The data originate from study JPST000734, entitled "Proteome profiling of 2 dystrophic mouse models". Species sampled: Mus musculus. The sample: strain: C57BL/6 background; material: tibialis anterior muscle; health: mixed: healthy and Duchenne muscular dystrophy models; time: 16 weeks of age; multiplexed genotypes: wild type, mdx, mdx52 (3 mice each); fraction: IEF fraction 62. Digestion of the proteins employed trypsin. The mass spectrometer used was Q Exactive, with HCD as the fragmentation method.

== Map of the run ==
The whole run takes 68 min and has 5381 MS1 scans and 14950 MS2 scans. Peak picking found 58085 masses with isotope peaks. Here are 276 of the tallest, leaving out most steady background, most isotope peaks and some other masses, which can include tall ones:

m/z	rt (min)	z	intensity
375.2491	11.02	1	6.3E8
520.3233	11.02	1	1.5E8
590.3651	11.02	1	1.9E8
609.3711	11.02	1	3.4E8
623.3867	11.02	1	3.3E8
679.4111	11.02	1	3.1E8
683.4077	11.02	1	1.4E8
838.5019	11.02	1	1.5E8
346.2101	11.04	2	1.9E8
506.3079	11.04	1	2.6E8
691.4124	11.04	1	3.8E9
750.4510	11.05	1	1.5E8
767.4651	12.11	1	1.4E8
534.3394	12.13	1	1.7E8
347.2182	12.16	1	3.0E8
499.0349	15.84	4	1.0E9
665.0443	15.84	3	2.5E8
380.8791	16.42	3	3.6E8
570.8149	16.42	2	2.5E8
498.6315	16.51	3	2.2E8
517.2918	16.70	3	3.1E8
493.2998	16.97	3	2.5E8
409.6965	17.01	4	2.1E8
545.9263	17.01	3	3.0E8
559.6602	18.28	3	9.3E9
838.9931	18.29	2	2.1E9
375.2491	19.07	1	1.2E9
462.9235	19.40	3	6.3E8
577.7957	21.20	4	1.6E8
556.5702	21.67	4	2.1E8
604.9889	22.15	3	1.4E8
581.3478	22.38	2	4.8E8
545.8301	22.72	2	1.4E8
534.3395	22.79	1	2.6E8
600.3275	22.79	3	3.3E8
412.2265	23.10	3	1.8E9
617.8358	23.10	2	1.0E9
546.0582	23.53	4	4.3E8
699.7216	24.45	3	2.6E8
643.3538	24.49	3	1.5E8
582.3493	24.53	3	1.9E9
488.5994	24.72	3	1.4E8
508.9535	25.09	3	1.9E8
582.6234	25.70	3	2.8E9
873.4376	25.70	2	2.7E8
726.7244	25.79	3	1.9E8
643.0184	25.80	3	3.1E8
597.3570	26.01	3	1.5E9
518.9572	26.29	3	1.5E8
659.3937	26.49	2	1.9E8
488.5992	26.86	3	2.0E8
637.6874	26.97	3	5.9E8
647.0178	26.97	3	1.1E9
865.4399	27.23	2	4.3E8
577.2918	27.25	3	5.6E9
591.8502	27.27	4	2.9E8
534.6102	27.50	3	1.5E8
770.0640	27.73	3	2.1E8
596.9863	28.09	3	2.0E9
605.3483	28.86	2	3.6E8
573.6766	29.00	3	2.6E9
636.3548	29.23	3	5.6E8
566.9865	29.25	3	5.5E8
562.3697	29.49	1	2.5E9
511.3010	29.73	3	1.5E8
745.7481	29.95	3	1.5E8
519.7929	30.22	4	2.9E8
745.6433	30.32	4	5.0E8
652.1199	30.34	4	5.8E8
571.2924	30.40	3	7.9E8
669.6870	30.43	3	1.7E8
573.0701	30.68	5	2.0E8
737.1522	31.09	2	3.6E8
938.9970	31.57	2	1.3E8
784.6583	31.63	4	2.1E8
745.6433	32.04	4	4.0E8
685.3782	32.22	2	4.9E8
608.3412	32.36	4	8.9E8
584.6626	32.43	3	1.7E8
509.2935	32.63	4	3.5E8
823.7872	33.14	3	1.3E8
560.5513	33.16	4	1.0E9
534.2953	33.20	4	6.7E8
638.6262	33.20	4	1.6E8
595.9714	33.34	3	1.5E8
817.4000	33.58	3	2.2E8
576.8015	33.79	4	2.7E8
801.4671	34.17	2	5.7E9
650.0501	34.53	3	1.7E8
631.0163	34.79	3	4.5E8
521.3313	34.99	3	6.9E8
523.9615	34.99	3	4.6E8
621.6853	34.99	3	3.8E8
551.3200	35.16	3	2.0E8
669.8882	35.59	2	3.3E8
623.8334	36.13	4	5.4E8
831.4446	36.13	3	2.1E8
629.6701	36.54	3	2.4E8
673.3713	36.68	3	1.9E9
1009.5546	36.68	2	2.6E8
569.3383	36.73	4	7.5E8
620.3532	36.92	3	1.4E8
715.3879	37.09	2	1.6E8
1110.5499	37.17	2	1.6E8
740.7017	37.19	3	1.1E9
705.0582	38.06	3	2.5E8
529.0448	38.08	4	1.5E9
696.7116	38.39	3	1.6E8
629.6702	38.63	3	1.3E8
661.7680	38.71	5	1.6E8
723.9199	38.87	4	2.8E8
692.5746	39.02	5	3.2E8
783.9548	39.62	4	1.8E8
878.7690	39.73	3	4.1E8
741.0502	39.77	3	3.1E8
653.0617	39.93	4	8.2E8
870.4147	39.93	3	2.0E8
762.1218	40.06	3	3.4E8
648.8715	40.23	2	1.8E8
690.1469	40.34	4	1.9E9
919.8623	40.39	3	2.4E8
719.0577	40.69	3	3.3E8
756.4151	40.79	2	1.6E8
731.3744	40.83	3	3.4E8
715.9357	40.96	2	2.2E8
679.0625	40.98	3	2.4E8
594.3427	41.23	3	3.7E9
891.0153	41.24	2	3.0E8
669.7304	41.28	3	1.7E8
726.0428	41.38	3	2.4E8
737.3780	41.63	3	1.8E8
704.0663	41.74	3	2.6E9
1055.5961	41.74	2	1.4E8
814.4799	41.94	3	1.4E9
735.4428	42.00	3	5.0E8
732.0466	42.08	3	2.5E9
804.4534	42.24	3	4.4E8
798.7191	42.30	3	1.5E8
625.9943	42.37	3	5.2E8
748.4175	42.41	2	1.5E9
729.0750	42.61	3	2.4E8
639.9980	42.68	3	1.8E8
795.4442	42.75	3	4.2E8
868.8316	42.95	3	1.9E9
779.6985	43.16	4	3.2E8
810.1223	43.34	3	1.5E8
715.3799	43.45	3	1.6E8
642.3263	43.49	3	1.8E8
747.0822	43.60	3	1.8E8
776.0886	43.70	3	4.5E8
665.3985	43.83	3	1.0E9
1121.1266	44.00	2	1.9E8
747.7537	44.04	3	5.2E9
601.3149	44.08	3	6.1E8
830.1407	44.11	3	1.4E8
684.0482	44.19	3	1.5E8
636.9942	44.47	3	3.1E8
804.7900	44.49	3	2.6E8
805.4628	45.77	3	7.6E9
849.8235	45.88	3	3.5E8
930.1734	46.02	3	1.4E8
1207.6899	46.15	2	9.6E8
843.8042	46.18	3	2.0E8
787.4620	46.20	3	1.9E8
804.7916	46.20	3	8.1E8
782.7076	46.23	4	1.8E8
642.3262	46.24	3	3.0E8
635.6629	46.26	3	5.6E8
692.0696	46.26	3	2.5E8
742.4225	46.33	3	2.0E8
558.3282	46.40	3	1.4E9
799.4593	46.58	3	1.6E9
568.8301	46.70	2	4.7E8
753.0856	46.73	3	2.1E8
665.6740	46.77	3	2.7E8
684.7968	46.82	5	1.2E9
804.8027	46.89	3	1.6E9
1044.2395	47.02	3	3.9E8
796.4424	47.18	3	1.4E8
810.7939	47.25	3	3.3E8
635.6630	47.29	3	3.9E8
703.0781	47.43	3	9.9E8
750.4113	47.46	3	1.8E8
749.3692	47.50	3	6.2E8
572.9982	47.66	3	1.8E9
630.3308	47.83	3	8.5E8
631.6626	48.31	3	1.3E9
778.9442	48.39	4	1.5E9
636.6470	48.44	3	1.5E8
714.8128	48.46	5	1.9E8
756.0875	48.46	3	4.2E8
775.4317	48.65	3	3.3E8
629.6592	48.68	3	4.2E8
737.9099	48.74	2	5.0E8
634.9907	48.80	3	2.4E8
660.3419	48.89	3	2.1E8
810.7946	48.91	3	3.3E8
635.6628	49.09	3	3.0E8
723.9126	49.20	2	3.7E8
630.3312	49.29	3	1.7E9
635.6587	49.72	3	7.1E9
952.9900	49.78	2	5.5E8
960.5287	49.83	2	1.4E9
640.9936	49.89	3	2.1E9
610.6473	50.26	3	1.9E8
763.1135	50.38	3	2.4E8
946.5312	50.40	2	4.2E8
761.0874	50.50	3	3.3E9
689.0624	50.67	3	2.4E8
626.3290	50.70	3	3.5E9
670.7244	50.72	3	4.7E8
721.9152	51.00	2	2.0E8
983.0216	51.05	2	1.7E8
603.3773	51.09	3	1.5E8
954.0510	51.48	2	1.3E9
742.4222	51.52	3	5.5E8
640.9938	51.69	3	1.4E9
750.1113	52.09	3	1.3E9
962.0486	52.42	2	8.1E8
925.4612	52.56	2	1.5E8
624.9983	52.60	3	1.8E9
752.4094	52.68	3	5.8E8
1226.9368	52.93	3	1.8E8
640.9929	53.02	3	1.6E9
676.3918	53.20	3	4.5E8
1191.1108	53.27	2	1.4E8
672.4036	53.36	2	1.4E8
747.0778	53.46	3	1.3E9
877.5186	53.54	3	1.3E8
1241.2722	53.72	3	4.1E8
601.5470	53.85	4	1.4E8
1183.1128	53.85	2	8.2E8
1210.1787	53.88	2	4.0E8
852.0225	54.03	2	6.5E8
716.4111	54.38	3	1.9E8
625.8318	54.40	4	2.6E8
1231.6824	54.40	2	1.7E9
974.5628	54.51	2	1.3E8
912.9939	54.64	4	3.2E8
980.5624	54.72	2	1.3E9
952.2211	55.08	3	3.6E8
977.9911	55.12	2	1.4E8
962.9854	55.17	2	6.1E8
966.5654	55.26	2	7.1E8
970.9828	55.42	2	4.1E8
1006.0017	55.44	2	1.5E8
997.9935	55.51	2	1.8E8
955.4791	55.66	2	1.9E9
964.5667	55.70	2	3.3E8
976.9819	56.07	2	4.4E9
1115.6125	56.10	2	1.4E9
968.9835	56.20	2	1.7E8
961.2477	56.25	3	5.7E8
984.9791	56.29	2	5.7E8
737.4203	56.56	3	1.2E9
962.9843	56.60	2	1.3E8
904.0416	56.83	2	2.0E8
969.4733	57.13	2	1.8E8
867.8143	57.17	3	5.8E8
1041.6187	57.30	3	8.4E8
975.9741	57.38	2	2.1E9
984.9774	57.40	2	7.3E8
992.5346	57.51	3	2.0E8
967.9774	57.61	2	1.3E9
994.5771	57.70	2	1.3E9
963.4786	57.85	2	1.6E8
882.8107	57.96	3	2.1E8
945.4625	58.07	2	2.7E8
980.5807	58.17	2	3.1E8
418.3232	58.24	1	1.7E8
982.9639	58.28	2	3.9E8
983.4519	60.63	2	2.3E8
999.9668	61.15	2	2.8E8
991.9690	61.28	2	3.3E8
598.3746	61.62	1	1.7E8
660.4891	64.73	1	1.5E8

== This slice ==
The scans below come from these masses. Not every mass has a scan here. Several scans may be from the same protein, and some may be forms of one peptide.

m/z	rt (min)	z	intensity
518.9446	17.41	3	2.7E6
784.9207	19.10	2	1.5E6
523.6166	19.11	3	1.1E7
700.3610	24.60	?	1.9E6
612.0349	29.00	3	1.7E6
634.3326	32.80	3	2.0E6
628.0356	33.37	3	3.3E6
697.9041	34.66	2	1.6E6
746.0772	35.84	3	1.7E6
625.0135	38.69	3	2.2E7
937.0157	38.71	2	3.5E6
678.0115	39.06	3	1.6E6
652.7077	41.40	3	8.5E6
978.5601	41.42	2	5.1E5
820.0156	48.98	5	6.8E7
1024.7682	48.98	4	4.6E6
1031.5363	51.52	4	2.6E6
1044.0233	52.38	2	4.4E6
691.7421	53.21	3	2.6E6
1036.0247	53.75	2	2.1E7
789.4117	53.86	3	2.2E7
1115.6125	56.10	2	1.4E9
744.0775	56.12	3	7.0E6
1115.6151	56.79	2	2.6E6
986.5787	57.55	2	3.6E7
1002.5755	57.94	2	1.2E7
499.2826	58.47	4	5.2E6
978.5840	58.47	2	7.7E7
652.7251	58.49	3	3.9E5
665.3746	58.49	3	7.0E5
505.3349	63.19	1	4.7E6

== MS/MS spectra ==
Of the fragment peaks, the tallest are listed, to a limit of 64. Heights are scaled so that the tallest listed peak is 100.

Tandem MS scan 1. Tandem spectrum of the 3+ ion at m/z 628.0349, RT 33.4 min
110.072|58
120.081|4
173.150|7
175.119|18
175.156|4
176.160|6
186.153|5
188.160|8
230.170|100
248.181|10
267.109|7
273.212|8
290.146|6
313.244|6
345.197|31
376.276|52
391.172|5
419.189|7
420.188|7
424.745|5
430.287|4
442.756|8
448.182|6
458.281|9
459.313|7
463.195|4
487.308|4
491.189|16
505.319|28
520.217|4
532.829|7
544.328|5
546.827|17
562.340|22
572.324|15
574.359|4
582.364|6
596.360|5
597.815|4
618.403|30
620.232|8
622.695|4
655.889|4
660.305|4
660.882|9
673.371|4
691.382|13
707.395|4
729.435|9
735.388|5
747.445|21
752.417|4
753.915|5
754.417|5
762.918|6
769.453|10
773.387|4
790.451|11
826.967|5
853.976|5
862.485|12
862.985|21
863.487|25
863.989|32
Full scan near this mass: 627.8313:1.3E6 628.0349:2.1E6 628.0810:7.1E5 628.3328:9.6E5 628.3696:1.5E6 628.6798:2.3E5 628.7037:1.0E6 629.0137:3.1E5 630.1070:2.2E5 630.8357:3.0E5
Putative IDs:
- [+229.1629]-DLNYK[+229.1629]VEGEK[+229.1629]: high
Source protein: Nebulin (Neb, A0A571BF58)
Annotation:
- 230.170: intact tag
- 376.276: y1
- 345.197: b1
- 505.319: y2
- 562.340: y3
- 546.827: b5++
- 572.324: b3
- 691.382: y4
- 790.451: y5
- 769.453: y9++
- 660.882: b7++
- 458.281: b2
- 596.360: b6++
- 735.388: b4
- 754.417: b9++ isotope
- 544.328: a3
- 753.915: b9++
- 487.308: y2-H2O
- 707.395: a4
- 574.359: y6++
- 430.287: a2
- 655.889: y7++
- 673.371: y4-H2O

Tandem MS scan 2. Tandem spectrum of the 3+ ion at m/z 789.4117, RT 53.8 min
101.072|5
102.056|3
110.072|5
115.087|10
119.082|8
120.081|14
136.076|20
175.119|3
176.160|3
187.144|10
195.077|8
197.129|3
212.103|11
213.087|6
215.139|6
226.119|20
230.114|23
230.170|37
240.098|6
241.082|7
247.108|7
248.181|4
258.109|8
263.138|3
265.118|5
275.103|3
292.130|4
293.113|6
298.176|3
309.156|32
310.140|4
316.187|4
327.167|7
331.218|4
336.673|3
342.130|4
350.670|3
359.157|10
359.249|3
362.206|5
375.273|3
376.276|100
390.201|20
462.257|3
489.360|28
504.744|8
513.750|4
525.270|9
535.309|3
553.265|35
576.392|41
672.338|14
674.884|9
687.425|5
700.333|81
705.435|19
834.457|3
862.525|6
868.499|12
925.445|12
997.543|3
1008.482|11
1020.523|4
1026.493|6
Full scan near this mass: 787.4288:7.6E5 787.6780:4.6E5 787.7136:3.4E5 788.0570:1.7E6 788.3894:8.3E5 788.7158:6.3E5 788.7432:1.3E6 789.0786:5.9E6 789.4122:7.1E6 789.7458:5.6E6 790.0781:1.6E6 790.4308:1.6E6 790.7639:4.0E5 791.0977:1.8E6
Putative IDs:
- [+229.1629]-C[+57.0215]YFPQTITQEYESIK[+229.1629] via the M+1 peak: high
Source protein: Nebulin (Neb, A0A571BF58)
Annotation:
- 376.276: y1
- 700.333: b3
- 576.392: y3
- 230.170: intact tag
- 553.265: b2
- 309.156: int. PQT-H2O
- 489.360: y2
- 230.114: int. QT
- 136.076: imm Y
- 226.119: int. PQ
- 390.201: b1
- 705.435: y4
- 672.338: a3
- 120.081: imm F
- 868.499: y5
- 925.445: b5
- 212.103: int. QT-H2O
- 1008.482: b6-H2O
- 359.157: int. TQE
- 187.144: int. TI-CO
- 525.270: a2
- 258.109: int. QE
- 327.167: int. PQT
- 1026.493: b6
- 240.098: int. QE-H2O
- 215.139: int. TI
- 293.113: int. EY
- 687.425: y4-H2O
- 101.072: imm Q
- 265.118: int. EY-CO
- 362.206: a1
- 316.187: int. TIT
- 997.543: y6
- 298.176: int. TIT-H2O
- 102.056: imm E
- 275.103: int. EY-H2O
- 197.129: int. TI-H2O
- 359.249: y1-NH3

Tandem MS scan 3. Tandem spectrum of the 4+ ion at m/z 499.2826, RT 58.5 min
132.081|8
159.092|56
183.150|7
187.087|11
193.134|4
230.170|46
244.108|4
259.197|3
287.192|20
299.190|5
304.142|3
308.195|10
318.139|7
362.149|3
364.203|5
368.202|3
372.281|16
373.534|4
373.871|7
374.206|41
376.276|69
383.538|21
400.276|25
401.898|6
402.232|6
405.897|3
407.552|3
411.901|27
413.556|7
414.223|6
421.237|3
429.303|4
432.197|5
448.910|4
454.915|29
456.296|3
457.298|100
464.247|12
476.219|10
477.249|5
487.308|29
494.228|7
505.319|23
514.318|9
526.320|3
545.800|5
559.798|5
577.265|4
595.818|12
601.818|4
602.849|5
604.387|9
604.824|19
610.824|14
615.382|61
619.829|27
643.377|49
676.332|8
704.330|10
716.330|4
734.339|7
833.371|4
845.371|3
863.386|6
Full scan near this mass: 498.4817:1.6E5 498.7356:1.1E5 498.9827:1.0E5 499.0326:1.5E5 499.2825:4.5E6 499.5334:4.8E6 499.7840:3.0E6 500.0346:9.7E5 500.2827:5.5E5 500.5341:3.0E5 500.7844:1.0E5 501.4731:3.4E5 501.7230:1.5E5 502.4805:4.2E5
Putative IDs:
- [+229.1629]-GIGWIPIGSLEVEK[+229.1629] plus a calcium ion in place of two protons (+37.947 Da), site not determined: fairly high
Source protein: Nebulin (Neb, A0A571BF58)
Annotation:
- 457.298: b3
- 376.276: y1
- 615.382: a4
- 159.092: imm W
- 643.377: b4
- 230.170: intact tag
- 487.308: y2-H2O
- 619.829: y9++
- 400.276: b2
- 505.319: y2
- 287.192: b1
- 372.281: a2
- 610.824: y9-H2O++
- 604.387: y3
- 477.249: y6-H2O++
- 429.303: a3
- 244.108: int. GW
- 259.197: a1

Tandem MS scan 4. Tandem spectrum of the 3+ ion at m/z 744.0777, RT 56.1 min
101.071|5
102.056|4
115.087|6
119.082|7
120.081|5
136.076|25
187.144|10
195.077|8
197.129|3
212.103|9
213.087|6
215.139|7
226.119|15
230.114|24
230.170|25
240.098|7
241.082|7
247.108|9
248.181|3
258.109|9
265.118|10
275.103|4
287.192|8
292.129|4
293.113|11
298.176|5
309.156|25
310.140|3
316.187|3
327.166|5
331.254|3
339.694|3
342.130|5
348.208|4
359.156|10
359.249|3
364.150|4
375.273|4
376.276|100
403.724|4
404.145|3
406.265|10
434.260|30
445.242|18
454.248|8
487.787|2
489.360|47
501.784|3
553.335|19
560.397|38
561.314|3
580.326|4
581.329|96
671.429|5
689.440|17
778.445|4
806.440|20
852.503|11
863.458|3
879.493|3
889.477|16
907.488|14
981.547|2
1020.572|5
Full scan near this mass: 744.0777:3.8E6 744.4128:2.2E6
Putative IDs:
- [+229.1629]-GFFPQTITQEYEAIK[+229.1629]: high
Source protein: Nebulin (Neb, A0A571BF58)
Annotation:
- 376.276: y1
- 581.329: b3
- 489.360: y2
- 560.397: y3
- 434.260: b2
- 230.170: intact tag
- 136.076: imm Y
- 309.156: int. PQT-H2O
- 230.114: int. QT
- 806.440: b5
- 553.335: a3
- 689.440: y4
- 889.477: b6-H2O
- 226.119: int. PQ
- 907.488: b6
- 852.503: y5
- 293.113: int. EY
- 359.156: int. TQE
- 406.265: a2
- 187.144: int. TI-CO
- 265.118: int. EY-CO
- 212.103: int. QT-H2O
- 258.109: int. QE
- 287.192: b1
- 215.139: int. TI
- 240.098: int. QE-H2O
- 1020.572: b7
- 671.429: y4-H2O
- 120.081: imm F
- 327.166: int. PQT
- 298.176: int. TIT-H2O
- 101.071: imm Q
- 778.445: a5
- 275.103: int. EY-H2O
- 364.150: int. YEA
- 102.056: imm E
- 316.187: int. TIT
- 359.249: y1-NH3
- 197.129: int. TI-H2O
- 879.493: a6
- 981.547: y6

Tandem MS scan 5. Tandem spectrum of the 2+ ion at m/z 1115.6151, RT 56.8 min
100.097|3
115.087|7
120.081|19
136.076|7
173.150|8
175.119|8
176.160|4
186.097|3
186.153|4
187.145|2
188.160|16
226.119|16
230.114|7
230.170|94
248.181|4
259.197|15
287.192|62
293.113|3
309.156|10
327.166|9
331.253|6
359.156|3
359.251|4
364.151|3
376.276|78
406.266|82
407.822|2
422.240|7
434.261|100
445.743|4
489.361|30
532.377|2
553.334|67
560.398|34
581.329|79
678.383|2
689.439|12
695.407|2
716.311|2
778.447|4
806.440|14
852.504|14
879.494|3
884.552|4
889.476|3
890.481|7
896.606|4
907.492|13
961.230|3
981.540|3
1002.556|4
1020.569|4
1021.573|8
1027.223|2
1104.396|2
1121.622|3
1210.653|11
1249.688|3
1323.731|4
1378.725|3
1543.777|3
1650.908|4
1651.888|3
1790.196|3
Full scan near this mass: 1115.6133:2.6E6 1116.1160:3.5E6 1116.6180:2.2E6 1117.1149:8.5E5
The same neutral mass as scan 4, at another charge. Recurring here: scan 4's b6, b7, y1, y2, y3, y4, y5 and y6.
Putative IDs:
- [+229.1629]-GFFPQTITQEYEAIK[+229.1629]: high
Source protein: Nebulin (Neb, A0A571BF58)
Annotation:
- 434.261: b2
- 230.170: intact tag
- 406.266: a2
- 581.329: b3
- 376.276: y1
- 553.334: a3
- 287.192: b1
- 560.398: y3
- 489.361: y2
- 120.081: imm F
- 226.119: int. PQ
- 259.197: a1
- 852.504: y5
- 806.440: b5
- 907.492: b6
- 689.439: y4
- 1210.653: y8
- 309.156: int. PQT-H2O
- 327.166: int. PQT
- 136.076: imm Y
- 890.481: y13-NH3++
- 230.114: int. QT
- 1020.569: b7
- 1323.731: y9
- 1002.556: b7-H2O
- 778.447: a5
- 359.251: y1-NH3
- 364.151: int. YEA
- 359.156: int. TQE
- 981.540: y6
- 879.494: a6
- 1121.622: b8
- 293.113: int. EY
- 889.476: b6-H2O
- 1249.688: b9
- 1378.725: b10
- 678.383: b4

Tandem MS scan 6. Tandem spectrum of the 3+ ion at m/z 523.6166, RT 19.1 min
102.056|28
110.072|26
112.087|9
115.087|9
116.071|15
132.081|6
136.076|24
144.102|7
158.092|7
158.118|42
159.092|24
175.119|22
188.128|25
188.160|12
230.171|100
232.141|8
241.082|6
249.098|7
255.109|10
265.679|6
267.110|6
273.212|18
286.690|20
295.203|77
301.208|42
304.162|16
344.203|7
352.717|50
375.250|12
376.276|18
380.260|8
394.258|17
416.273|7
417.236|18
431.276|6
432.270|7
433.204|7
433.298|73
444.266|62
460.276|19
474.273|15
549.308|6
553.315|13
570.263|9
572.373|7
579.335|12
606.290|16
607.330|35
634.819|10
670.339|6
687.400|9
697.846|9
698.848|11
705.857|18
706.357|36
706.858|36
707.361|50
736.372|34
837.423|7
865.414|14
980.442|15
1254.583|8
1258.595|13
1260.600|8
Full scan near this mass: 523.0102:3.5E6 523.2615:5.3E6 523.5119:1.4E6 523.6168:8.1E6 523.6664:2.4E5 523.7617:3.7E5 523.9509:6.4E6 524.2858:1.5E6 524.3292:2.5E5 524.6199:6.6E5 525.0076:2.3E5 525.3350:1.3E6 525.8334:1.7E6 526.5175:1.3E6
Putative IDs:
- [+229.1629]-AE[+14.0157]YEEDRGK[+229.1629]: fairly high
Source protein: Nebulin (Neb, A0A571BF58)
Annotation:
- 230.171: intact tag
- 295.203: y3++
- 433.298: y2
- 444.266: b2
- 352.717: y4++
- 301.208: b1
- 607.330: b3
- 736.372: b4
- 102.056: imm E
- 136.076: imm Y
- 286.690: y3-NH3++
- 376.276: y1
- 417.236: y5++
- 273.212: a1
- 980.442: b6
- 865.414: b5
- 579.335: a3
- 634.819: y8++
- 687.400: y4-NH3
- 112.087: imm R-NH3
- 344.203: y4-NH3++
- 837.423: a5
- 572.373: y3-NH3
- 416.273: a2

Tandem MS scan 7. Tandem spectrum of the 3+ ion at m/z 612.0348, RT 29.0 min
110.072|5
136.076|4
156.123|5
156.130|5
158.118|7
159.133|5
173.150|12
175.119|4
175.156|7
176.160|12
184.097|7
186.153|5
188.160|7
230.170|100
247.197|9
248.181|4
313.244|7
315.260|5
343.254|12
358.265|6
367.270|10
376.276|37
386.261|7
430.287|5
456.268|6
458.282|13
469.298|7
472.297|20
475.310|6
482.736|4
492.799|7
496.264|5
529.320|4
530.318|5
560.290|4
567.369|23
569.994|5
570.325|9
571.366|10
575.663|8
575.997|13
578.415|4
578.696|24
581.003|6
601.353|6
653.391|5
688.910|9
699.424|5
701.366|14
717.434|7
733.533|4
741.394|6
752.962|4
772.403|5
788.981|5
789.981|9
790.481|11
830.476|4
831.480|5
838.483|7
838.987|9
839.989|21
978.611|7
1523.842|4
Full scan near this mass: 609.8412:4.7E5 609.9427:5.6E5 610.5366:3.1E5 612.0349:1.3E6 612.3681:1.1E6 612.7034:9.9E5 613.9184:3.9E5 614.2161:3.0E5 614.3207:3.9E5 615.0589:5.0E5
Putative IDs:
- [+229.1629]-K[+100.0160]AGDALSEK[+229.1629]K[+229.1629]: fairly high
Source protein: Nebulin (Neb, A0A571BF58)
Annotation:
- 230.170: intact tag
- 376.276: y1
- 567.369: y6++
- 701.366: b4
- 458.282: b1
- 367.270: y2++
- 688.910: y9++
- 358.265: y1-H2O
- 475.310: y4++
- 772.403: b5
- 653.391: y8++
- 430.287: a1
- 529.320: b2
- 733.533: y2

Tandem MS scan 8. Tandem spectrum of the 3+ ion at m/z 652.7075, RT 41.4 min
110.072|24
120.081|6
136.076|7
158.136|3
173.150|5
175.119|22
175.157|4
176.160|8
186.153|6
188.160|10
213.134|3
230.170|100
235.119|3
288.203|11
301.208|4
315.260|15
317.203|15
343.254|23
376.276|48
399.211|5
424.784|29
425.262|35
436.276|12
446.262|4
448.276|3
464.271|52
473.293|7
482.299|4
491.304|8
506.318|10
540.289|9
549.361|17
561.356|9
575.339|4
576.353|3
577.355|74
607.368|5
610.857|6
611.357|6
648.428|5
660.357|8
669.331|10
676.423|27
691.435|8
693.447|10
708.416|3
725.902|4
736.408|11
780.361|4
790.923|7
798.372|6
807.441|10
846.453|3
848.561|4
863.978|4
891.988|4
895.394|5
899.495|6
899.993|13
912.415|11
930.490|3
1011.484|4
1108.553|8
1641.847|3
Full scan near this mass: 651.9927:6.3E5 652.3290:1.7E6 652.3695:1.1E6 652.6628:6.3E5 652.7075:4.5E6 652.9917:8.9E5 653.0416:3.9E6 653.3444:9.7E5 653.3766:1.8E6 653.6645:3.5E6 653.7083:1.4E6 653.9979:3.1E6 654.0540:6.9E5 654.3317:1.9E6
Putative IDs:
- [+229.1629]-LYTEAWDK[+229.1629]DK[+229.1629]: high
Source protein: Nebulin (Neb, A0A571BF58)
Annotation:
- 230.170: intact tag
- 376.276: y1
- 424.784: y3++
- 343.254: b1
- 315.260: a1
- 736.408: b4
- 506.318: b2
- 807.441: b5
- 1108.553: b7
- 491.304: y2
- 790.923: b9++
- 473.293: y2-H2O
- 136.076: imm Y
- 611.357: y6++ isotope
- 610.857: y6++
- 607.368: b3
- 575.339: y5++
- 848.561: y3
- 725.902: y8++
- 482.299: y4++
- 708.416: a4

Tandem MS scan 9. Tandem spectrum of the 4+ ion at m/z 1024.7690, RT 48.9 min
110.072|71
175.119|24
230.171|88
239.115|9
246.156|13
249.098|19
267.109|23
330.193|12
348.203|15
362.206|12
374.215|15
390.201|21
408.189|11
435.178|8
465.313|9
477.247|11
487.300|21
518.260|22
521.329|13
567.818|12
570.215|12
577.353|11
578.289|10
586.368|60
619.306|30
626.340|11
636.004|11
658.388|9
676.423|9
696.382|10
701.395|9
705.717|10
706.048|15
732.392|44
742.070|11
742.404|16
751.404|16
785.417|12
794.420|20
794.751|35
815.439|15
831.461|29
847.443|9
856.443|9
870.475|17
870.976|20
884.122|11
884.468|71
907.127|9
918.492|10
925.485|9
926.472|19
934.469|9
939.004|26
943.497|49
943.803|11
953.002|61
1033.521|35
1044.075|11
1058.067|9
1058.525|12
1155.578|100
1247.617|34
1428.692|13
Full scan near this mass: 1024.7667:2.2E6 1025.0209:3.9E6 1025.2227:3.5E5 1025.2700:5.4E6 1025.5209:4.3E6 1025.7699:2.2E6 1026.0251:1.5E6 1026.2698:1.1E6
Putative IDs:
- [+229.1629]-C[+57.0215]QTLVSDVDYK[+229.1629]HPLHEWTC[+57.0215]LPDQNDVIQAR: high
Source protein: Nebulin (Neb, A0A571BF58)
Annotation:
- 1155.578: y10
- 230.171: intact tag
- 884.468: b11++
- 110.072: imm H
- 953.002: b12++
- 586.368: y5
- 943.497: y8
- 732.392: b4
- 1033.521: b7
- 794.751: b16+++ isotope
- 1247.617: b9
- 619.306: b3
- 831.461: b5
- 175.119: y1
- 267.109: int. HE
- 518.260: b2
- 390.201: b1
- 487.300: y4
- 794.420: b16+++
- 249.098: int. HE-H2O
- 926.472: y8-NH3
- 751.404: b15+++
- 815.439: y7
- 706.048: b14+++ isotope
- 374.215: y3
- 348.203: int. HPL
- 1428.692: y12
- 521.329: int. YK[+229.1629]
- 246.156: y2
- 362.206: a1
- 570.215: int. PDQND
- 1058.525: y9
- 477.247: int. PLHE
- 578.289: y10++
- 918.492: b6
- 705.717: b14+++
- 925.485: y8-H2O
- 658.388: int. YK[+229.1629]H
- 856.443: b17+++
- 1058.067: b14++
- 701.395: y6
- 239.115: int. HE-CO

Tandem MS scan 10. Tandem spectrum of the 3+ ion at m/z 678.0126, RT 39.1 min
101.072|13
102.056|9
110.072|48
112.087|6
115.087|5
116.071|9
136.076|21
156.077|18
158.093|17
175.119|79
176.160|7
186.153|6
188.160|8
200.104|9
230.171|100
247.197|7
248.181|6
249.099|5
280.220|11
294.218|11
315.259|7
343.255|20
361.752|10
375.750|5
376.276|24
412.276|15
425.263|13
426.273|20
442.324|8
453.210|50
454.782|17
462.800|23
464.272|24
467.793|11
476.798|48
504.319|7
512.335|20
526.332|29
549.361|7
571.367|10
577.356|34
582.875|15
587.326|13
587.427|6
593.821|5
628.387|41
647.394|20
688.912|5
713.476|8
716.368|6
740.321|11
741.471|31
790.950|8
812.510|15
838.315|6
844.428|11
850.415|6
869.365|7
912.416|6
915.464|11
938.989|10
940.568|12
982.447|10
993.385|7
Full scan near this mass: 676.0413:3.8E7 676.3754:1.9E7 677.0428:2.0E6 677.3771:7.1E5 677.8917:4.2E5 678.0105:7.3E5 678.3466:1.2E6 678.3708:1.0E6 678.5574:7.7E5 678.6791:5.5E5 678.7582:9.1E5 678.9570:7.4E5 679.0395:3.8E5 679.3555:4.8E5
Putative IDs:
- [+229.1629]-LVEGLAQVPQGHC[+57.0215]EEH: high
Source protein: Tripartite motif-containing protein 72 (Trim72, Q1XH17)
Annotation:
- 230.171: intact tag
- 110.072: imm H
- 628.387: b4
- 741.471: b5
- 343.255: b1
- 156.077: y1
- 812.510: b6
- 101.072: imm Q
- 940.568: b7
- 571.367: b3
- 102.056: imm E
- 713.476: a5
- 442.324: b2
- 315.259: a1
- 993.385: y8

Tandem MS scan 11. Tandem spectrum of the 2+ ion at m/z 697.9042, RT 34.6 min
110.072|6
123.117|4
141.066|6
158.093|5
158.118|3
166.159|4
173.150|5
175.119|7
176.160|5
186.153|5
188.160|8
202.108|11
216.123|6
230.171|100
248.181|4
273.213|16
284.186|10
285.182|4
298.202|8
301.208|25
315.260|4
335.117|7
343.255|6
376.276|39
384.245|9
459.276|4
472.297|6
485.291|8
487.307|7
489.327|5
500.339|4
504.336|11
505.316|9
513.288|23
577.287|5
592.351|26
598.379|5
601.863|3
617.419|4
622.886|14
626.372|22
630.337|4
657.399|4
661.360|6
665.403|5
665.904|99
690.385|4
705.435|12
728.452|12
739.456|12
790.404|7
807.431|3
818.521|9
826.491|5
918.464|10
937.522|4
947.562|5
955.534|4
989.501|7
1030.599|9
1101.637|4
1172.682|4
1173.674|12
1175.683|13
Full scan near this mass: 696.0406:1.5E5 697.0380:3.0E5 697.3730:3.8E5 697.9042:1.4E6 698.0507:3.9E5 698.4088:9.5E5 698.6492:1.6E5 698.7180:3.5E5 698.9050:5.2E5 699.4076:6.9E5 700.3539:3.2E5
Putative IDs:
- [+229.1629]-AM[+15.9949]EIISEK[+229.1629]: high
Source protein: Nebulin (Neb, A0A571BF58)
Annotation:
- 230.171: intact tag
- 665.904: parent-CH4SO++
- 376.276: y1
- 592.351: y3
- 301.208: b1
- 513.288: b3-CH4SO
- 626.372: b4-CH4SO
- 273.213: a1
- 705.435: y4
- 739.456: b5-CH4SO
- 1030.599: y7-CH4SO
- 505.316: y2
- 818.521: y5
- 384.245: b2-CH4SO
- 487.307: y2-H2O
- 826.491: b6-CH4SO
- 947.562: y6
- 577.287: b3
- 955.534: b7-CH4SO

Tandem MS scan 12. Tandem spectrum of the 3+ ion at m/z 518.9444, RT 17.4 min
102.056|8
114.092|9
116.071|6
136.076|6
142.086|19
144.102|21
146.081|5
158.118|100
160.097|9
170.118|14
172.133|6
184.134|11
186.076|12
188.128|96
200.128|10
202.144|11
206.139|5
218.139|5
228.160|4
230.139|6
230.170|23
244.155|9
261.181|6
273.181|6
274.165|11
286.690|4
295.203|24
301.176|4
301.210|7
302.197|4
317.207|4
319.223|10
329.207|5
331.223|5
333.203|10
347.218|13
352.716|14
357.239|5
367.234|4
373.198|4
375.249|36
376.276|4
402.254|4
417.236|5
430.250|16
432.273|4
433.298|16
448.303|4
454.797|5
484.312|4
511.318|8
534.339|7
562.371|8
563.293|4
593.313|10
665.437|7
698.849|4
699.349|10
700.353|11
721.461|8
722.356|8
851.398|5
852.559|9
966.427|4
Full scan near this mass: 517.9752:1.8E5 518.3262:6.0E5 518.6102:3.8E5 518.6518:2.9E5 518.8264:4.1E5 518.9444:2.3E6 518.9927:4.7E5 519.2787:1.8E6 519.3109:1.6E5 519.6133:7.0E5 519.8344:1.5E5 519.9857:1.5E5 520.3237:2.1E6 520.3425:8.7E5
Compared with scan 6, this peptide measures about 14.02 Da lighter. The peaks in common include scan 6's b1, y1, y2, y3++, y4++ and y5++. Shifted by that mass: that scan's b2 to 430.250, b3 to 593.313, b4 to 722.356, b5 to 851.398, b6 to 966.427.
Putative IDs:
- [+229.1629]-AEYEEDRGK[+229.1629]: high
Source protein: Nebulin (Neb, A0A571BF58)
Annotation:
- 295.203: y3++
- 230.170: intact tag
- 430.250: b2
- 433.298: y2
- 352.716: y4++
- 593.313: b3
- 722.356: b4
- 102.056: imm E
- 301.210: b1
- 136.076: imm Y
- 851.398: b5
- 417.236: y5++
- 563.293: y7++
- 966.427: b6
- 376.276: y1
- 402.254: a2
- 286.690: y3-NH3++

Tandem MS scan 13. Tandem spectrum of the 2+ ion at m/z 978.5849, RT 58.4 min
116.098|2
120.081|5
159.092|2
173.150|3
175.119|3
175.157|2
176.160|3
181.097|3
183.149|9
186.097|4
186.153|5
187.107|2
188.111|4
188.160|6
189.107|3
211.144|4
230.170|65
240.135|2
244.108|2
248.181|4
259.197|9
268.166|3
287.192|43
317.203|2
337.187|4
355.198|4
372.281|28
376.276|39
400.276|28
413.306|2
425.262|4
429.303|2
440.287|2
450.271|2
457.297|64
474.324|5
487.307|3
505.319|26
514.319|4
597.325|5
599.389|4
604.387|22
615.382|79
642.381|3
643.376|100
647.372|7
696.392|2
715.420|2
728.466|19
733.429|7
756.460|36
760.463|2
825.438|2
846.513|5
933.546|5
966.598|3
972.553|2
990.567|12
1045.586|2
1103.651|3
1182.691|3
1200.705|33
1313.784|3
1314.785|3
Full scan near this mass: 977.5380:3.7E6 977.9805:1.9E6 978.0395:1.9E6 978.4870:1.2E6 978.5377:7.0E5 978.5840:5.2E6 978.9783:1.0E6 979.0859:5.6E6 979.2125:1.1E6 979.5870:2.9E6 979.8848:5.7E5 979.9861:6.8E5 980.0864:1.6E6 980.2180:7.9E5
Against scan 3, this peptide measures about 37.95 Da lighter. Shared peaks include that scan's b1, b2, b3, b4, y1, y2 and y3.
Putative IDs:
- [+229.1629]-GIGWIPIGSLEVEK[+229.1629]: high
Source protein: Nebulin (Neb, A0A571BF58)
Annotation:
- 643.376: b4
- 615.382: a4
- 230.170: intact tag
- 457.297: b3
- 287.192: b1
- 376.276: y1
- 756.460: b5
- 1200.705: y9
- 372.281: a2
- 400.276: b2
- 505.319: y2
- 604.387: y3
- 728.466: a5
- 990.567: y7
- 259.197: a1
- 183.149: int. IP-CO
- 733.429: y4
- 846.513: y5
- 933.546: y6
- 597.325: int. PIGSLE
- 355.198: int. PIGS
- 211.144: int. IP
- 487.307: y2-H2O
- 1314.785: y10 isotope
- 268.166: int. PIG
- 1313.784: y10
- 1182.691: y9-H2O
- 966.598: b7
- 1103.651: y8
- 715.420: y4-H2O
- 429.303: a3
- 159.092: imm W
- 244.108: int. GW
- 972.553: y7-H2O

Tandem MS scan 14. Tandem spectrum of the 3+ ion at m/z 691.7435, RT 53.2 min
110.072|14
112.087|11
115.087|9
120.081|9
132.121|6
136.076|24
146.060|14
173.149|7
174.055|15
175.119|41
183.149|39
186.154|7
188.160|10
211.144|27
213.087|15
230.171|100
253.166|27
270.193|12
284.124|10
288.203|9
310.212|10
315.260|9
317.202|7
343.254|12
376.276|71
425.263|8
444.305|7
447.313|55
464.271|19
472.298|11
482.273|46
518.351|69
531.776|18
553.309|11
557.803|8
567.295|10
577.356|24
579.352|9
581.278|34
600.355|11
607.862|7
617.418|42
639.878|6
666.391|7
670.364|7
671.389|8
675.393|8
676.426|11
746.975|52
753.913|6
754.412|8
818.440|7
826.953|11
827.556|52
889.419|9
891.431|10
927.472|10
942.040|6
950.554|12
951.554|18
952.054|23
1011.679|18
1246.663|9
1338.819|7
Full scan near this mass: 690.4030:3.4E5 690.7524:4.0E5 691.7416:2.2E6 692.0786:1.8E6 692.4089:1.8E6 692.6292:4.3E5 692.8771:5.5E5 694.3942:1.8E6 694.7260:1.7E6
Putative IDs: no confident match

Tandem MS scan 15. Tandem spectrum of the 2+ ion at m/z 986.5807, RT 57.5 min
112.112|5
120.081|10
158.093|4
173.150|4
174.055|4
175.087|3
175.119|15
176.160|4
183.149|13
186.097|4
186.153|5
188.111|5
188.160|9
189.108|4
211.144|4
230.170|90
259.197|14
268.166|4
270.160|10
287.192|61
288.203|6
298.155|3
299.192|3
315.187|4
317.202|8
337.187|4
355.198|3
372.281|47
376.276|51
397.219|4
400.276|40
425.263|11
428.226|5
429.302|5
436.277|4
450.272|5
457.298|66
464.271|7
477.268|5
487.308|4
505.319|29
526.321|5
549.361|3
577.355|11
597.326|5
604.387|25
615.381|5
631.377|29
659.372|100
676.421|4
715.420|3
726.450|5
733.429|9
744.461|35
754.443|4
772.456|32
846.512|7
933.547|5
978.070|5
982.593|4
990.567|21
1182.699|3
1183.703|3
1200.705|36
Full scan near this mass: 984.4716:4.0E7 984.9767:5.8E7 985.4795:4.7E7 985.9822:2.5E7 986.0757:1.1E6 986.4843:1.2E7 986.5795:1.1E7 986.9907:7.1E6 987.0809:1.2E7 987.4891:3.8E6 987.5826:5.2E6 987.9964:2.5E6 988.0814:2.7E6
Relative to scan 13, the neutral mass is about 15.99 Da heavier. Recurring here: that scan's y1, y2, y3, y4, y5, y6, y7 and y9. Moved by the same mass: that scan's b4 to 659.372, b5 to 772.456, b7 to 982.593.
Putative IDs:
- [+229.1629]-GIGW[+15.9949]IPIGSLEVEK[+229.1629]: fairly high
Source protein: Nebulin (Neb, A0A571BF58)
Annotation:
- 659.372: b4
- 230.170: intact tag
- 457.298: b3
- 287.192: b1
- 376.276: y1
- 372.281: a2
- 400.276: b2
- 1200.705: y9
- 744.461: a5
- 772.456: b5
- 631.377: a4
- 505.319: y2
- 604.387: y3
- 990.567: y7
- 259.197: a1
- 183.149: int. IP-CO
- 733.429: y4
- 846.512: y5
- 933.547: y6
- 597.326: int. PIGSLE
- 978.070: parent-NH3++
- 429.302: a3
- 487.308: y2-H2O
- 982.593: b7
- 211.144: int. IP
- 754.443: b5-H2O
- 268.166: int. PIG
- 715.420: y4-H2O
- 1183.703: y9-H2O isotope
- 355.198: int. PIGS
- 1182.699: y9-H2O

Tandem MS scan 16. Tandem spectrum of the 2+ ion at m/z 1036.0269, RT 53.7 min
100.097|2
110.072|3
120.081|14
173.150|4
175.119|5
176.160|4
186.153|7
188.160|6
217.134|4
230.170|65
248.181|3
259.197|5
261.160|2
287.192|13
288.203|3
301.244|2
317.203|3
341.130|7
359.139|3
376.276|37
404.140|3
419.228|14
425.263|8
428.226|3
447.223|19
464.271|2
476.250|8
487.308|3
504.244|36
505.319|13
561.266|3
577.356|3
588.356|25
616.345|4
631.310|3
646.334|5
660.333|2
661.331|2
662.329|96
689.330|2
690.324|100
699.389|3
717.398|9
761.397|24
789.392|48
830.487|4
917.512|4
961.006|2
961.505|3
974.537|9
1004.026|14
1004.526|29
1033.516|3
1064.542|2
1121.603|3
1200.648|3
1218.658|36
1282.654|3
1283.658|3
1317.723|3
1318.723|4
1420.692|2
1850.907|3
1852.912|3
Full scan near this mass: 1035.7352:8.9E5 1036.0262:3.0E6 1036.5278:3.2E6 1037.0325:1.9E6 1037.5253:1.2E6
Putative IDs:
- [+229.1629]-GC[+57.0215]GWVPFGSLEM[+15.9949]EK[+229.1629]: high
Source protein: Nebulin (Neb, A0A571BF58)
Annotation:
- 690.324: b4
- 662.329: a4
- 230.170: intact tag
- 789.392: b5
- 376.276: y1
- 1218.658: y9-CH4SO
- 504.244: b3
- 1004.526: parent-CH4SO++ isotope
- 588.356: y3-CH4SO
- 761.397: a5
- 447.223: b2
- 419.228: a2
- 1004.026: parent-CH4SO++
- 120.081: imm F
- 505.319: y2
- 287.192: b1
- 717.398: y4-CH4SO
- 974.537: y7-CH4SO
- 476.250: a3
- 259.197: a1
- 917.512: y6-CH4SO
- 1318.723: y10-CH4SO isotope
- 830.487: y5-CH4SO
- 1283.658: y9 isotope
- 1317.723: y10-CH4SO
- 404.140: int. C[+57.0215]GW
- 631.310: int. PFGSLE
- 487.308: y2-H2O
- 1282.654: y9
- 1033.516: b7
- 1121.603: y8-CH4SO

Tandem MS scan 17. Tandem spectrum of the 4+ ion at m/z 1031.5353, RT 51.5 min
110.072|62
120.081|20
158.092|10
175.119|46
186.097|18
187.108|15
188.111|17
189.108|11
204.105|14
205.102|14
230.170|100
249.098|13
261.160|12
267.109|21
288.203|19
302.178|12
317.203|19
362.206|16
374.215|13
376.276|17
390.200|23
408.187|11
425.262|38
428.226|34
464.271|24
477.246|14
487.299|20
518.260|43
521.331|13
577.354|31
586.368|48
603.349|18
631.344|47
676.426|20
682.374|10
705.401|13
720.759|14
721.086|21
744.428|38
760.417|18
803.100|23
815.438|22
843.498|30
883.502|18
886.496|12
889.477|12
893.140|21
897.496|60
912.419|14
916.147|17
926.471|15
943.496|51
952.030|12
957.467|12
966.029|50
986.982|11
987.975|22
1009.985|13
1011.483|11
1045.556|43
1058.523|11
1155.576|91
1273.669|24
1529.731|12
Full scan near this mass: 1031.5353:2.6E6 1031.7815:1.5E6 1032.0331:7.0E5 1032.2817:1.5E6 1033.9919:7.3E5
Putative IDs:
- [+229.1629]-C[+57.0215]QILVSDIDYK[+229.1629]HPLHEWTC[+57.0215]LPDQNDVIQAR via the M+1 peak: high
Source protein: Nebulin (Neb, A0A571BF58)
Annotation:
- 230.170: intact tag
- 1155.576: y10
- 110.072: imm H
- 897.496: b11++
- 943.496: y8
- 966.029: b12++
- 586.368: y5
- 631.344: b3
- 175.119: y1
- 1045.556: b7
- 518.260: b2
- 744.428: b4
- 843.498: b5
- 1273.669: b9
- 390.200: b1
- 803.100: b16+++
- 815.438: y7
- 267.109: int. HE
- 487.299: y4
- 603.349: a3
- 362.206: a1
- 187.108: int. VS
- 926.471: y8-NH3
- 477.246: int. PLHE
- 521.331: int. YK[+229.1629]
- 374.215: y3
- 249.098: int. HE-H2O
- 1529.731: y13
- 1058.523: y9
- 158.092: y1-NH3

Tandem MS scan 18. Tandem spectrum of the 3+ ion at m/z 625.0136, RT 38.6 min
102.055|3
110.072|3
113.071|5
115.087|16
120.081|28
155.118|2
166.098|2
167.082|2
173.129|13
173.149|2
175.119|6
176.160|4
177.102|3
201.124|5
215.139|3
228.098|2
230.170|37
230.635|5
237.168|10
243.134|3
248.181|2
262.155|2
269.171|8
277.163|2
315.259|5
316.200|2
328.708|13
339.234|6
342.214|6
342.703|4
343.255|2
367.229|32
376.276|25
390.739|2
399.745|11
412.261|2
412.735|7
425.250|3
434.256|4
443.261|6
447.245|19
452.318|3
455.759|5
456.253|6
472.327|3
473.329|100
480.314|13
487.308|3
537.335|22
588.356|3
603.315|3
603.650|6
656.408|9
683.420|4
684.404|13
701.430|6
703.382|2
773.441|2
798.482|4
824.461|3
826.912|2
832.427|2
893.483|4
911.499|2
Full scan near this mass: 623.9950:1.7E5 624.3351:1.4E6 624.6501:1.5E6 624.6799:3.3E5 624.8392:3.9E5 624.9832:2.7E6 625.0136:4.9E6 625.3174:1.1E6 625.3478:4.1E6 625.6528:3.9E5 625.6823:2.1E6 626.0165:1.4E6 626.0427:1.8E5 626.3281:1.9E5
Putative IDs:
- [+229.1629]-HIGFRSLEDDPK[+229.1629] via the M+1 peak: fairly high
Source protein: Nebulin (Neb, A0A571BF58)
Annotation:
- 473.329: y2
- 230.170: intact tag
- 367.229: b1
- 120.081: imm F
- 376.276: y1
- 537.335: b3
- 480.314: b2
- 684.404: b4
- 173.129: int. SL-CO
- 237.168: y2++
- 656.408: a4
- 269.171: b3++
- 339.234: a1
- 201.124: int. SL
- 455.759: b6-NH3++
- 342.703: b4++
- 588.356: y3
- 452.318: a2
- 243.134: int. LE
- 215.139: int. LE-CO
- 102.055: imm E
- 110.072: imm H
- 832.427: y5
- 703.382: y4

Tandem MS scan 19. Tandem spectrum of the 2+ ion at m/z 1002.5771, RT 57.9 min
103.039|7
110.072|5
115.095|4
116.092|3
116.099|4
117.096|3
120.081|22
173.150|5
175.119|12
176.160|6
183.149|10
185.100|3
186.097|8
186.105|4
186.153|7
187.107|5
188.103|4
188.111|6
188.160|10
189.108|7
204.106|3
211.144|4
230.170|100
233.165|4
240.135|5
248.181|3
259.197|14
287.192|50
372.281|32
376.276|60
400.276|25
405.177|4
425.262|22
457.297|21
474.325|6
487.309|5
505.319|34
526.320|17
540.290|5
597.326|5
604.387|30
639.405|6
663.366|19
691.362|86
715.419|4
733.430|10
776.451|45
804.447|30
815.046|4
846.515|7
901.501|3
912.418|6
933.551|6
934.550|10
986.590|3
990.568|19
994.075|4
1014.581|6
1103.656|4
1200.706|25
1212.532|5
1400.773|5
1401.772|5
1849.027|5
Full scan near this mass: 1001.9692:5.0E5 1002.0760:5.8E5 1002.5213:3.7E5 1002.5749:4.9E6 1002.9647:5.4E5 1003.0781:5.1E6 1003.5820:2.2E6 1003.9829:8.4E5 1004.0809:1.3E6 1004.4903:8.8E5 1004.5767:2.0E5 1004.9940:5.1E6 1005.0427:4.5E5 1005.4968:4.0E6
Putative IDs:
- [+229.1629]-GIGW[+3.9949]VPIDSLEVEK[+229.1629]: fairly high
Source protein: Nebulin (Neb, A0A571BF58)
Annotation:
- 230.170: intact tag
- 376.276: y1
- 287.192: b1
- 505.319: y2
- 372.281: a2
- 604.387: y3
- 400.276: b2
- 457.297: b3
- 259.197: a1
- 733.430: y4
- 846.515: y5
- 933.551: y6
- 487.309: y2-H2O
- 1400.773: b11
- 1401.772: b11 isotope
- 715.419: y4-H2O

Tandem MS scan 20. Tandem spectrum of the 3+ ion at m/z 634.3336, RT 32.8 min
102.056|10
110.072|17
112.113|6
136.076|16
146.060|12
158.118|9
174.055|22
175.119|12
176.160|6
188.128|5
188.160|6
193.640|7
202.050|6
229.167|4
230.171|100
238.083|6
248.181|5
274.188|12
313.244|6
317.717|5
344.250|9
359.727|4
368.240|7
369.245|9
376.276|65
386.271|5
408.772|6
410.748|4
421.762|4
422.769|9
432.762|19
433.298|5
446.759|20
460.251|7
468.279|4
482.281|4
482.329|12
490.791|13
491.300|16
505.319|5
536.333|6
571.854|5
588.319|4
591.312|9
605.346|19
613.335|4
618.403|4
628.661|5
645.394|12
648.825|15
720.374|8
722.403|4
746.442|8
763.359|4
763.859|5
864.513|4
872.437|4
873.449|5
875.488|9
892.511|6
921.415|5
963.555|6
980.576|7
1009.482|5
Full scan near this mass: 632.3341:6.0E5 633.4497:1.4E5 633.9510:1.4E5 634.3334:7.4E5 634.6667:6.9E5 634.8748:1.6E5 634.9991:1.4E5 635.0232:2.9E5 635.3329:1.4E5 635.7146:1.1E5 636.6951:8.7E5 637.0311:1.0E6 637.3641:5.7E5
Putative IDs:
- [+229.1629]-RLYTEAW[+31.9898]DNDK[+229.1629]: fairly high
Source protein: Nebulin (Neb, A0A571BF58)
Annotation:
- 230.171: intact tag
- 376.276: y1
- 446.759: b5++
- 605.346: y3
- 491.300: y2
- 136.076: imm Y
- 648.825: b8++
- 482.329: b2-NH3
- 645.394: b3-NH3
- 102.056: imm E
- 875.488: b5-NH3
- 591.312: b7++
- 746.442: b4-NH3
- 720.374: y4
- 193.640: b1++
- 892.511: b5
- 963.555: b6
- 763.859: b10++ isotope
- 1009.482: y6
- 921.415: y5-NH3
- 386.271: b1
- 628.661: parent-NH3+++
- 864.513: a5
- 763.359: b10++
- 482.281: b6++
- 588.319: y3-NH3

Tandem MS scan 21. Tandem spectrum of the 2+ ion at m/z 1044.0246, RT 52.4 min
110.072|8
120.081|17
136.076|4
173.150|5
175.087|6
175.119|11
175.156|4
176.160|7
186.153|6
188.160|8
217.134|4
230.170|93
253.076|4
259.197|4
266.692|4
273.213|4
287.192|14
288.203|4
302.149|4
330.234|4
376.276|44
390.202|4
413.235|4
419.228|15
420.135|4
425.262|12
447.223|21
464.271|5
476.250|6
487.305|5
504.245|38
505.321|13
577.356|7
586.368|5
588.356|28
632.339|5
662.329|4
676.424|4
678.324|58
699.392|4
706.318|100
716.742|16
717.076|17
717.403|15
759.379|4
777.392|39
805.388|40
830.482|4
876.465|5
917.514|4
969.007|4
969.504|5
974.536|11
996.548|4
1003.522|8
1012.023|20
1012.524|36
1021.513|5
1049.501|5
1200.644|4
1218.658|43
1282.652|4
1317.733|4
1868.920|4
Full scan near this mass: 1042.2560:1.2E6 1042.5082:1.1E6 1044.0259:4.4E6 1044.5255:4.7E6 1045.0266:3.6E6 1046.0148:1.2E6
Relative to scan 16, the neutral mass is about 16.00 Da heavier. The peaks in common include scan 16's b1, b2, b3, y1, y2 and y9. Moved by the same mass: scan 16's b4 to 706.318, b5 to 805.388, b7 to 1049.501.
Putative IDs:
- [+229.1629]-GC[+57.0215]GW[+15.9949]VPFGSLEM[+15.9949]EK[+229.1629]: fairly high
Source protein: Nebulin (Neb, A0A571BF58)
Annotation:
- 706.318: b4
- 230.170: intact tag
- 678.324: a4
- 376.276: y1
- 1218.658: y9-CH4SO
- 805.388: b5
- 777.392: a5
- 504.245: b3
- 1012.524: parent-CH4SO++ isotope
- 588.356: y3-CH4SO
- 447.223: b2
- 1012.023: parent-CH4SO++
- 120.081: imm F
- 419.228: a2
- 717.403: y4-CH4SO
- 287.192: b1
- 505.321: y2
- 974.536: y7-CH4SO
- 476.250: a3
- 876.465: y5-H2O
- 1049.501: b7
- 487.305: y2-H2O
- 1021.513: y7-NH3
- 259.197: a1
- 830.482: y5-CH4SO
- 302.149: int. PFG
- 420.135: int. C[+57.0215]GW[+15.9949]
- 917.514: y6-CH4SO
- 1282.652: y9
- 1317.733: y10-CH4SO

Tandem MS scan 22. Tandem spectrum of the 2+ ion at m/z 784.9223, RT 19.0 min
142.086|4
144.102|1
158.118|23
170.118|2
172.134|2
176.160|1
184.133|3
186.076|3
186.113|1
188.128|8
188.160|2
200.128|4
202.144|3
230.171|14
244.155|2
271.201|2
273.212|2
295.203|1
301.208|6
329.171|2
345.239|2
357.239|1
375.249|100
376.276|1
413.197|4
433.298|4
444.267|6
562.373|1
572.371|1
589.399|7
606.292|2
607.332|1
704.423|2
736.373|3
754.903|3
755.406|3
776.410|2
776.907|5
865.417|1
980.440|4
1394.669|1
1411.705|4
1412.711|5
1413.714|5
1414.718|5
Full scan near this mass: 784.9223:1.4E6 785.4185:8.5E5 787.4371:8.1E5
Same neutral mass as scan 6, at another charge and at about the same time. Recurring here: scan 6's b1, b2, b3, b4, b5, b6, y1 and y2.
Putative IDs:
- [+229.1629]-AE[+14.0157]YEEDRGK[+229.1629]: fairly high
Source protein: Nebulin (Neb, A0A571BF58)
Annotation:
- 230.171: intact tag
- 589.399: y3
- 301.208: b1
- 444.267: b2
- 433.298: y2
- 980.440: b6
- 736.373: b4
- 776.410: parent-NH3++
- 704.423: y4
- 273.212: a1
- 376.276: y1
- 572.371: y3-NH3
- 865.417: b5
- 607.332: b3

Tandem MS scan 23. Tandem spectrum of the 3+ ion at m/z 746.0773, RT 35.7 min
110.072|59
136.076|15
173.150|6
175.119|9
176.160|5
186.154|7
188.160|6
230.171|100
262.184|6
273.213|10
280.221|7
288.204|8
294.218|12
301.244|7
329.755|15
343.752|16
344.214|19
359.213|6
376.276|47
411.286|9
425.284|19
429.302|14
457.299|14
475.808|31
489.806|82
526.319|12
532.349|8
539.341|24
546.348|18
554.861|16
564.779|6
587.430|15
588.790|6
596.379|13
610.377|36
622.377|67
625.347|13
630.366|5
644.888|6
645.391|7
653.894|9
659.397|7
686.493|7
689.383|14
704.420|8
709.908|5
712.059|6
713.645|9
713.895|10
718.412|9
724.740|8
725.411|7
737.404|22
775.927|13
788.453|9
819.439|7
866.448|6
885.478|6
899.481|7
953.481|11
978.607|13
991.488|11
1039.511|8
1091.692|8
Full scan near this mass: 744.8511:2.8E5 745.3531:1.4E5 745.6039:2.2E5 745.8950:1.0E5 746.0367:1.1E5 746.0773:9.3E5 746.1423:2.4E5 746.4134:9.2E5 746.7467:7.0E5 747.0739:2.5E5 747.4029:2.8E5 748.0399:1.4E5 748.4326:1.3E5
Putative IDs:
- [+229.1629]-K[+229.1629]VYELQSEN[+0.9840]M[+15.9949]YK[+229.1629]: fairly high
Source protein: Nebulin (Neb, A0A571BF58)
Annotation:
- 230.171: intact tag
- 489.806: b4++
- 622.377: y3-CH4SO
- 376.276: y1
- 610.377: b6++
- 539.341: y2
- 737.404: y4-CH4SO
- 425.284: b3++
- 546.348: b5++
- 343.752: b2++
- 136.076: imm Y
- 587.430: b1
- 978.607: b4
- 775.927: b9++
- 294.218: b1++
- 953.481: y6-CH4SO
- 653.894: b7++
- 718.412: b8++
- 1091.692: b5
- 724.740: parent-CH4SO+++
- 645.391: b7-H2O++ isotope
- 686.493: b2
- 644.888: b7-H2O++
- 866.448: y5-CH4SO
- 709.908: b8-NH3++

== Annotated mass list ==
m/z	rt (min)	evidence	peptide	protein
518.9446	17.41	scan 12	[+229.1629]-AEYEEDRGK[+229.1629]	Neb
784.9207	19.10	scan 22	[+229.1629]-AE[+14.0157]YEEDRGK[+229.1629]	Neb
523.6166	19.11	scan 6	[+229.1629]-AE[+14.0157]YEEDRGK[+229.1629]	Neb
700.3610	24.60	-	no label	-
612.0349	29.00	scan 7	[+229.1629]-K[+100.0160]AGDALSEK[+229.1629]K[+229.1629]	Neb
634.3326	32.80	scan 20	[+229.1629]-RLYTEAW[+31.9898]DNDK[+229.1629]	Neb
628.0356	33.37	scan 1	[+229.1629]-DLNYK[+229.1629]VEGEK[+229.1629]	Neb
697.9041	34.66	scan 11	[+229.1629]-AM[+15.9949]EIISEK[+229.1629]	Neb
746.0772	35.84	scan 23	[+229.1629]-K[+229.1629]VYELQSEN[+0.9840]M[+15.9949]YK[+229.1629]	Neb
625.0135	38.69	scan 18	[+229.1629]-HIGFRSLEDDPK[+229.1629] via the M+1 peak	Neb
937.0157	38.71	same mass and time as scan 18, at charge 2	[+229.1629]-HIGFRSLEDDPK[+229.1629] via the M+1 peak	Neb
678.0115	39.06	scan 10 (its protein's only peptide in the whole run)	[+229.1629]-LVEGLAQVPQGHC[+57.0215]EEH	Trim72 (rests on one peptide)
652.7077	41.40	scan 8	[+229.1629]-LYTEAWDK[+229.1629]DK[+229.1629]	Neb
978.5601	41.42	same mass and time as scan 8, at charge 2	[+229.1629]-LYTEAWDK[+229.1629]DK[+229.1629]	Neb
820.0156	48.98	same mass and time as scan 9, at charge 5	[+229.1629]-C[+57.0215]QTLVSDVDYK[+229.1629]HPLHEWTC[+57.0215]LPDQNDVIQAR	Neb
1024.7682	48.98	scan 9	[+229.1629]-C[+57.0215]QTLVSDVDYK[+229.1629]HPLHEWTC[+57.0215]LPDQNDVIQAR	Neb
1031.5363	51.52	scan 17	[+229.1629]-C[+57.0215]QILVSDIDYK[+229.1629]HPLHEWTC[+57.0215]LPDQNDVIQAR via the M+1 peak	Neb
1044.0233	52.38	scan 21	[+229.1629]-GC[+57.0215]GW[+15.9949]VPFGSLEM[+15.9949]EK[+229.1629]	Neb
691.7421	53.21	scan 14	no label	-
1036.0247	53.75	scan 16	[+229.1629]-GC[+57.0215]GWVPFGSLEM[+15.9949]EK[+229.1629]	Neb
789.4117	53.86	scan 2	[+229.1629]-C[+57.0215]YFPQTITQEYESIK[+229.1629] via the M+1 peak	Neb
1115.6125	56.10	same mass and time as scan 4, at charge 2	[+229.1629]-GFFPQTITQEYEAIK[+229.1629]	Neb
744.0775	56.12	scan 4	[+229.1629]-GFFPQTITQEYEAIK[+229.1629]	Neb
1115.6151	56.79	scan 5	[+229.1629]-GFFPQTITQEYEAIK[+229.1629]	Neb
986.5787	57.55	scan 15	[+229.1629]-GIGW[+15.9949]IPIGSLEVEK[+229.1629]	Neb
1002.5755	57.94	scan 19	[+229.1629]-GIGW[+3.9949]VPIDSLEVEK[+229.1629]	Neb
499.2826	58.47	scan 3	[+229.1629]-GIGWIPIGSLEVEK[+229.1629] with a calcium ion in place of two protons (+37.947 Da); the site is not settled	Neb
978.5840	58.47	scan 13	[+229.1629]-GIGWIPIGSLEVEK[+229.1629]	Neb
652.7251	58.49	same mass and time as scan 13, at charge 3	[+229.1629]-GIGWIPIGSLEVEK[+229.1629]	Neb
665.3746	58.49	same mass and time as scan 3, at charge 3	[+229.1629]-GIGWIPIGSLEVEK[+229.1629] and a calcium ion in place of two protons (+37.947 Da), position not fixed by the fragments	Neb
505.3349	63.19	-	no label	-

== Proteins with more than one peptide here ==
- Scans 1, 2, 3, 4, 5, 6, 7, 8, 9, 11, 12, 13, 15, 16, 17, 18, 19, 20, 21, 22 and 23: 15 peptides of Nebulin (Neb, A0A571BF58). These scans cover residues 455-478, 711-725, 953-966, 1213-1222, 1441-1454, 1497-1506, 1685-1698, 1826-1837, 1946-1953, 2397-2408, 2960-2969, 3582-3611, 3688-3698 and 3825-3854 of its 7523 residues.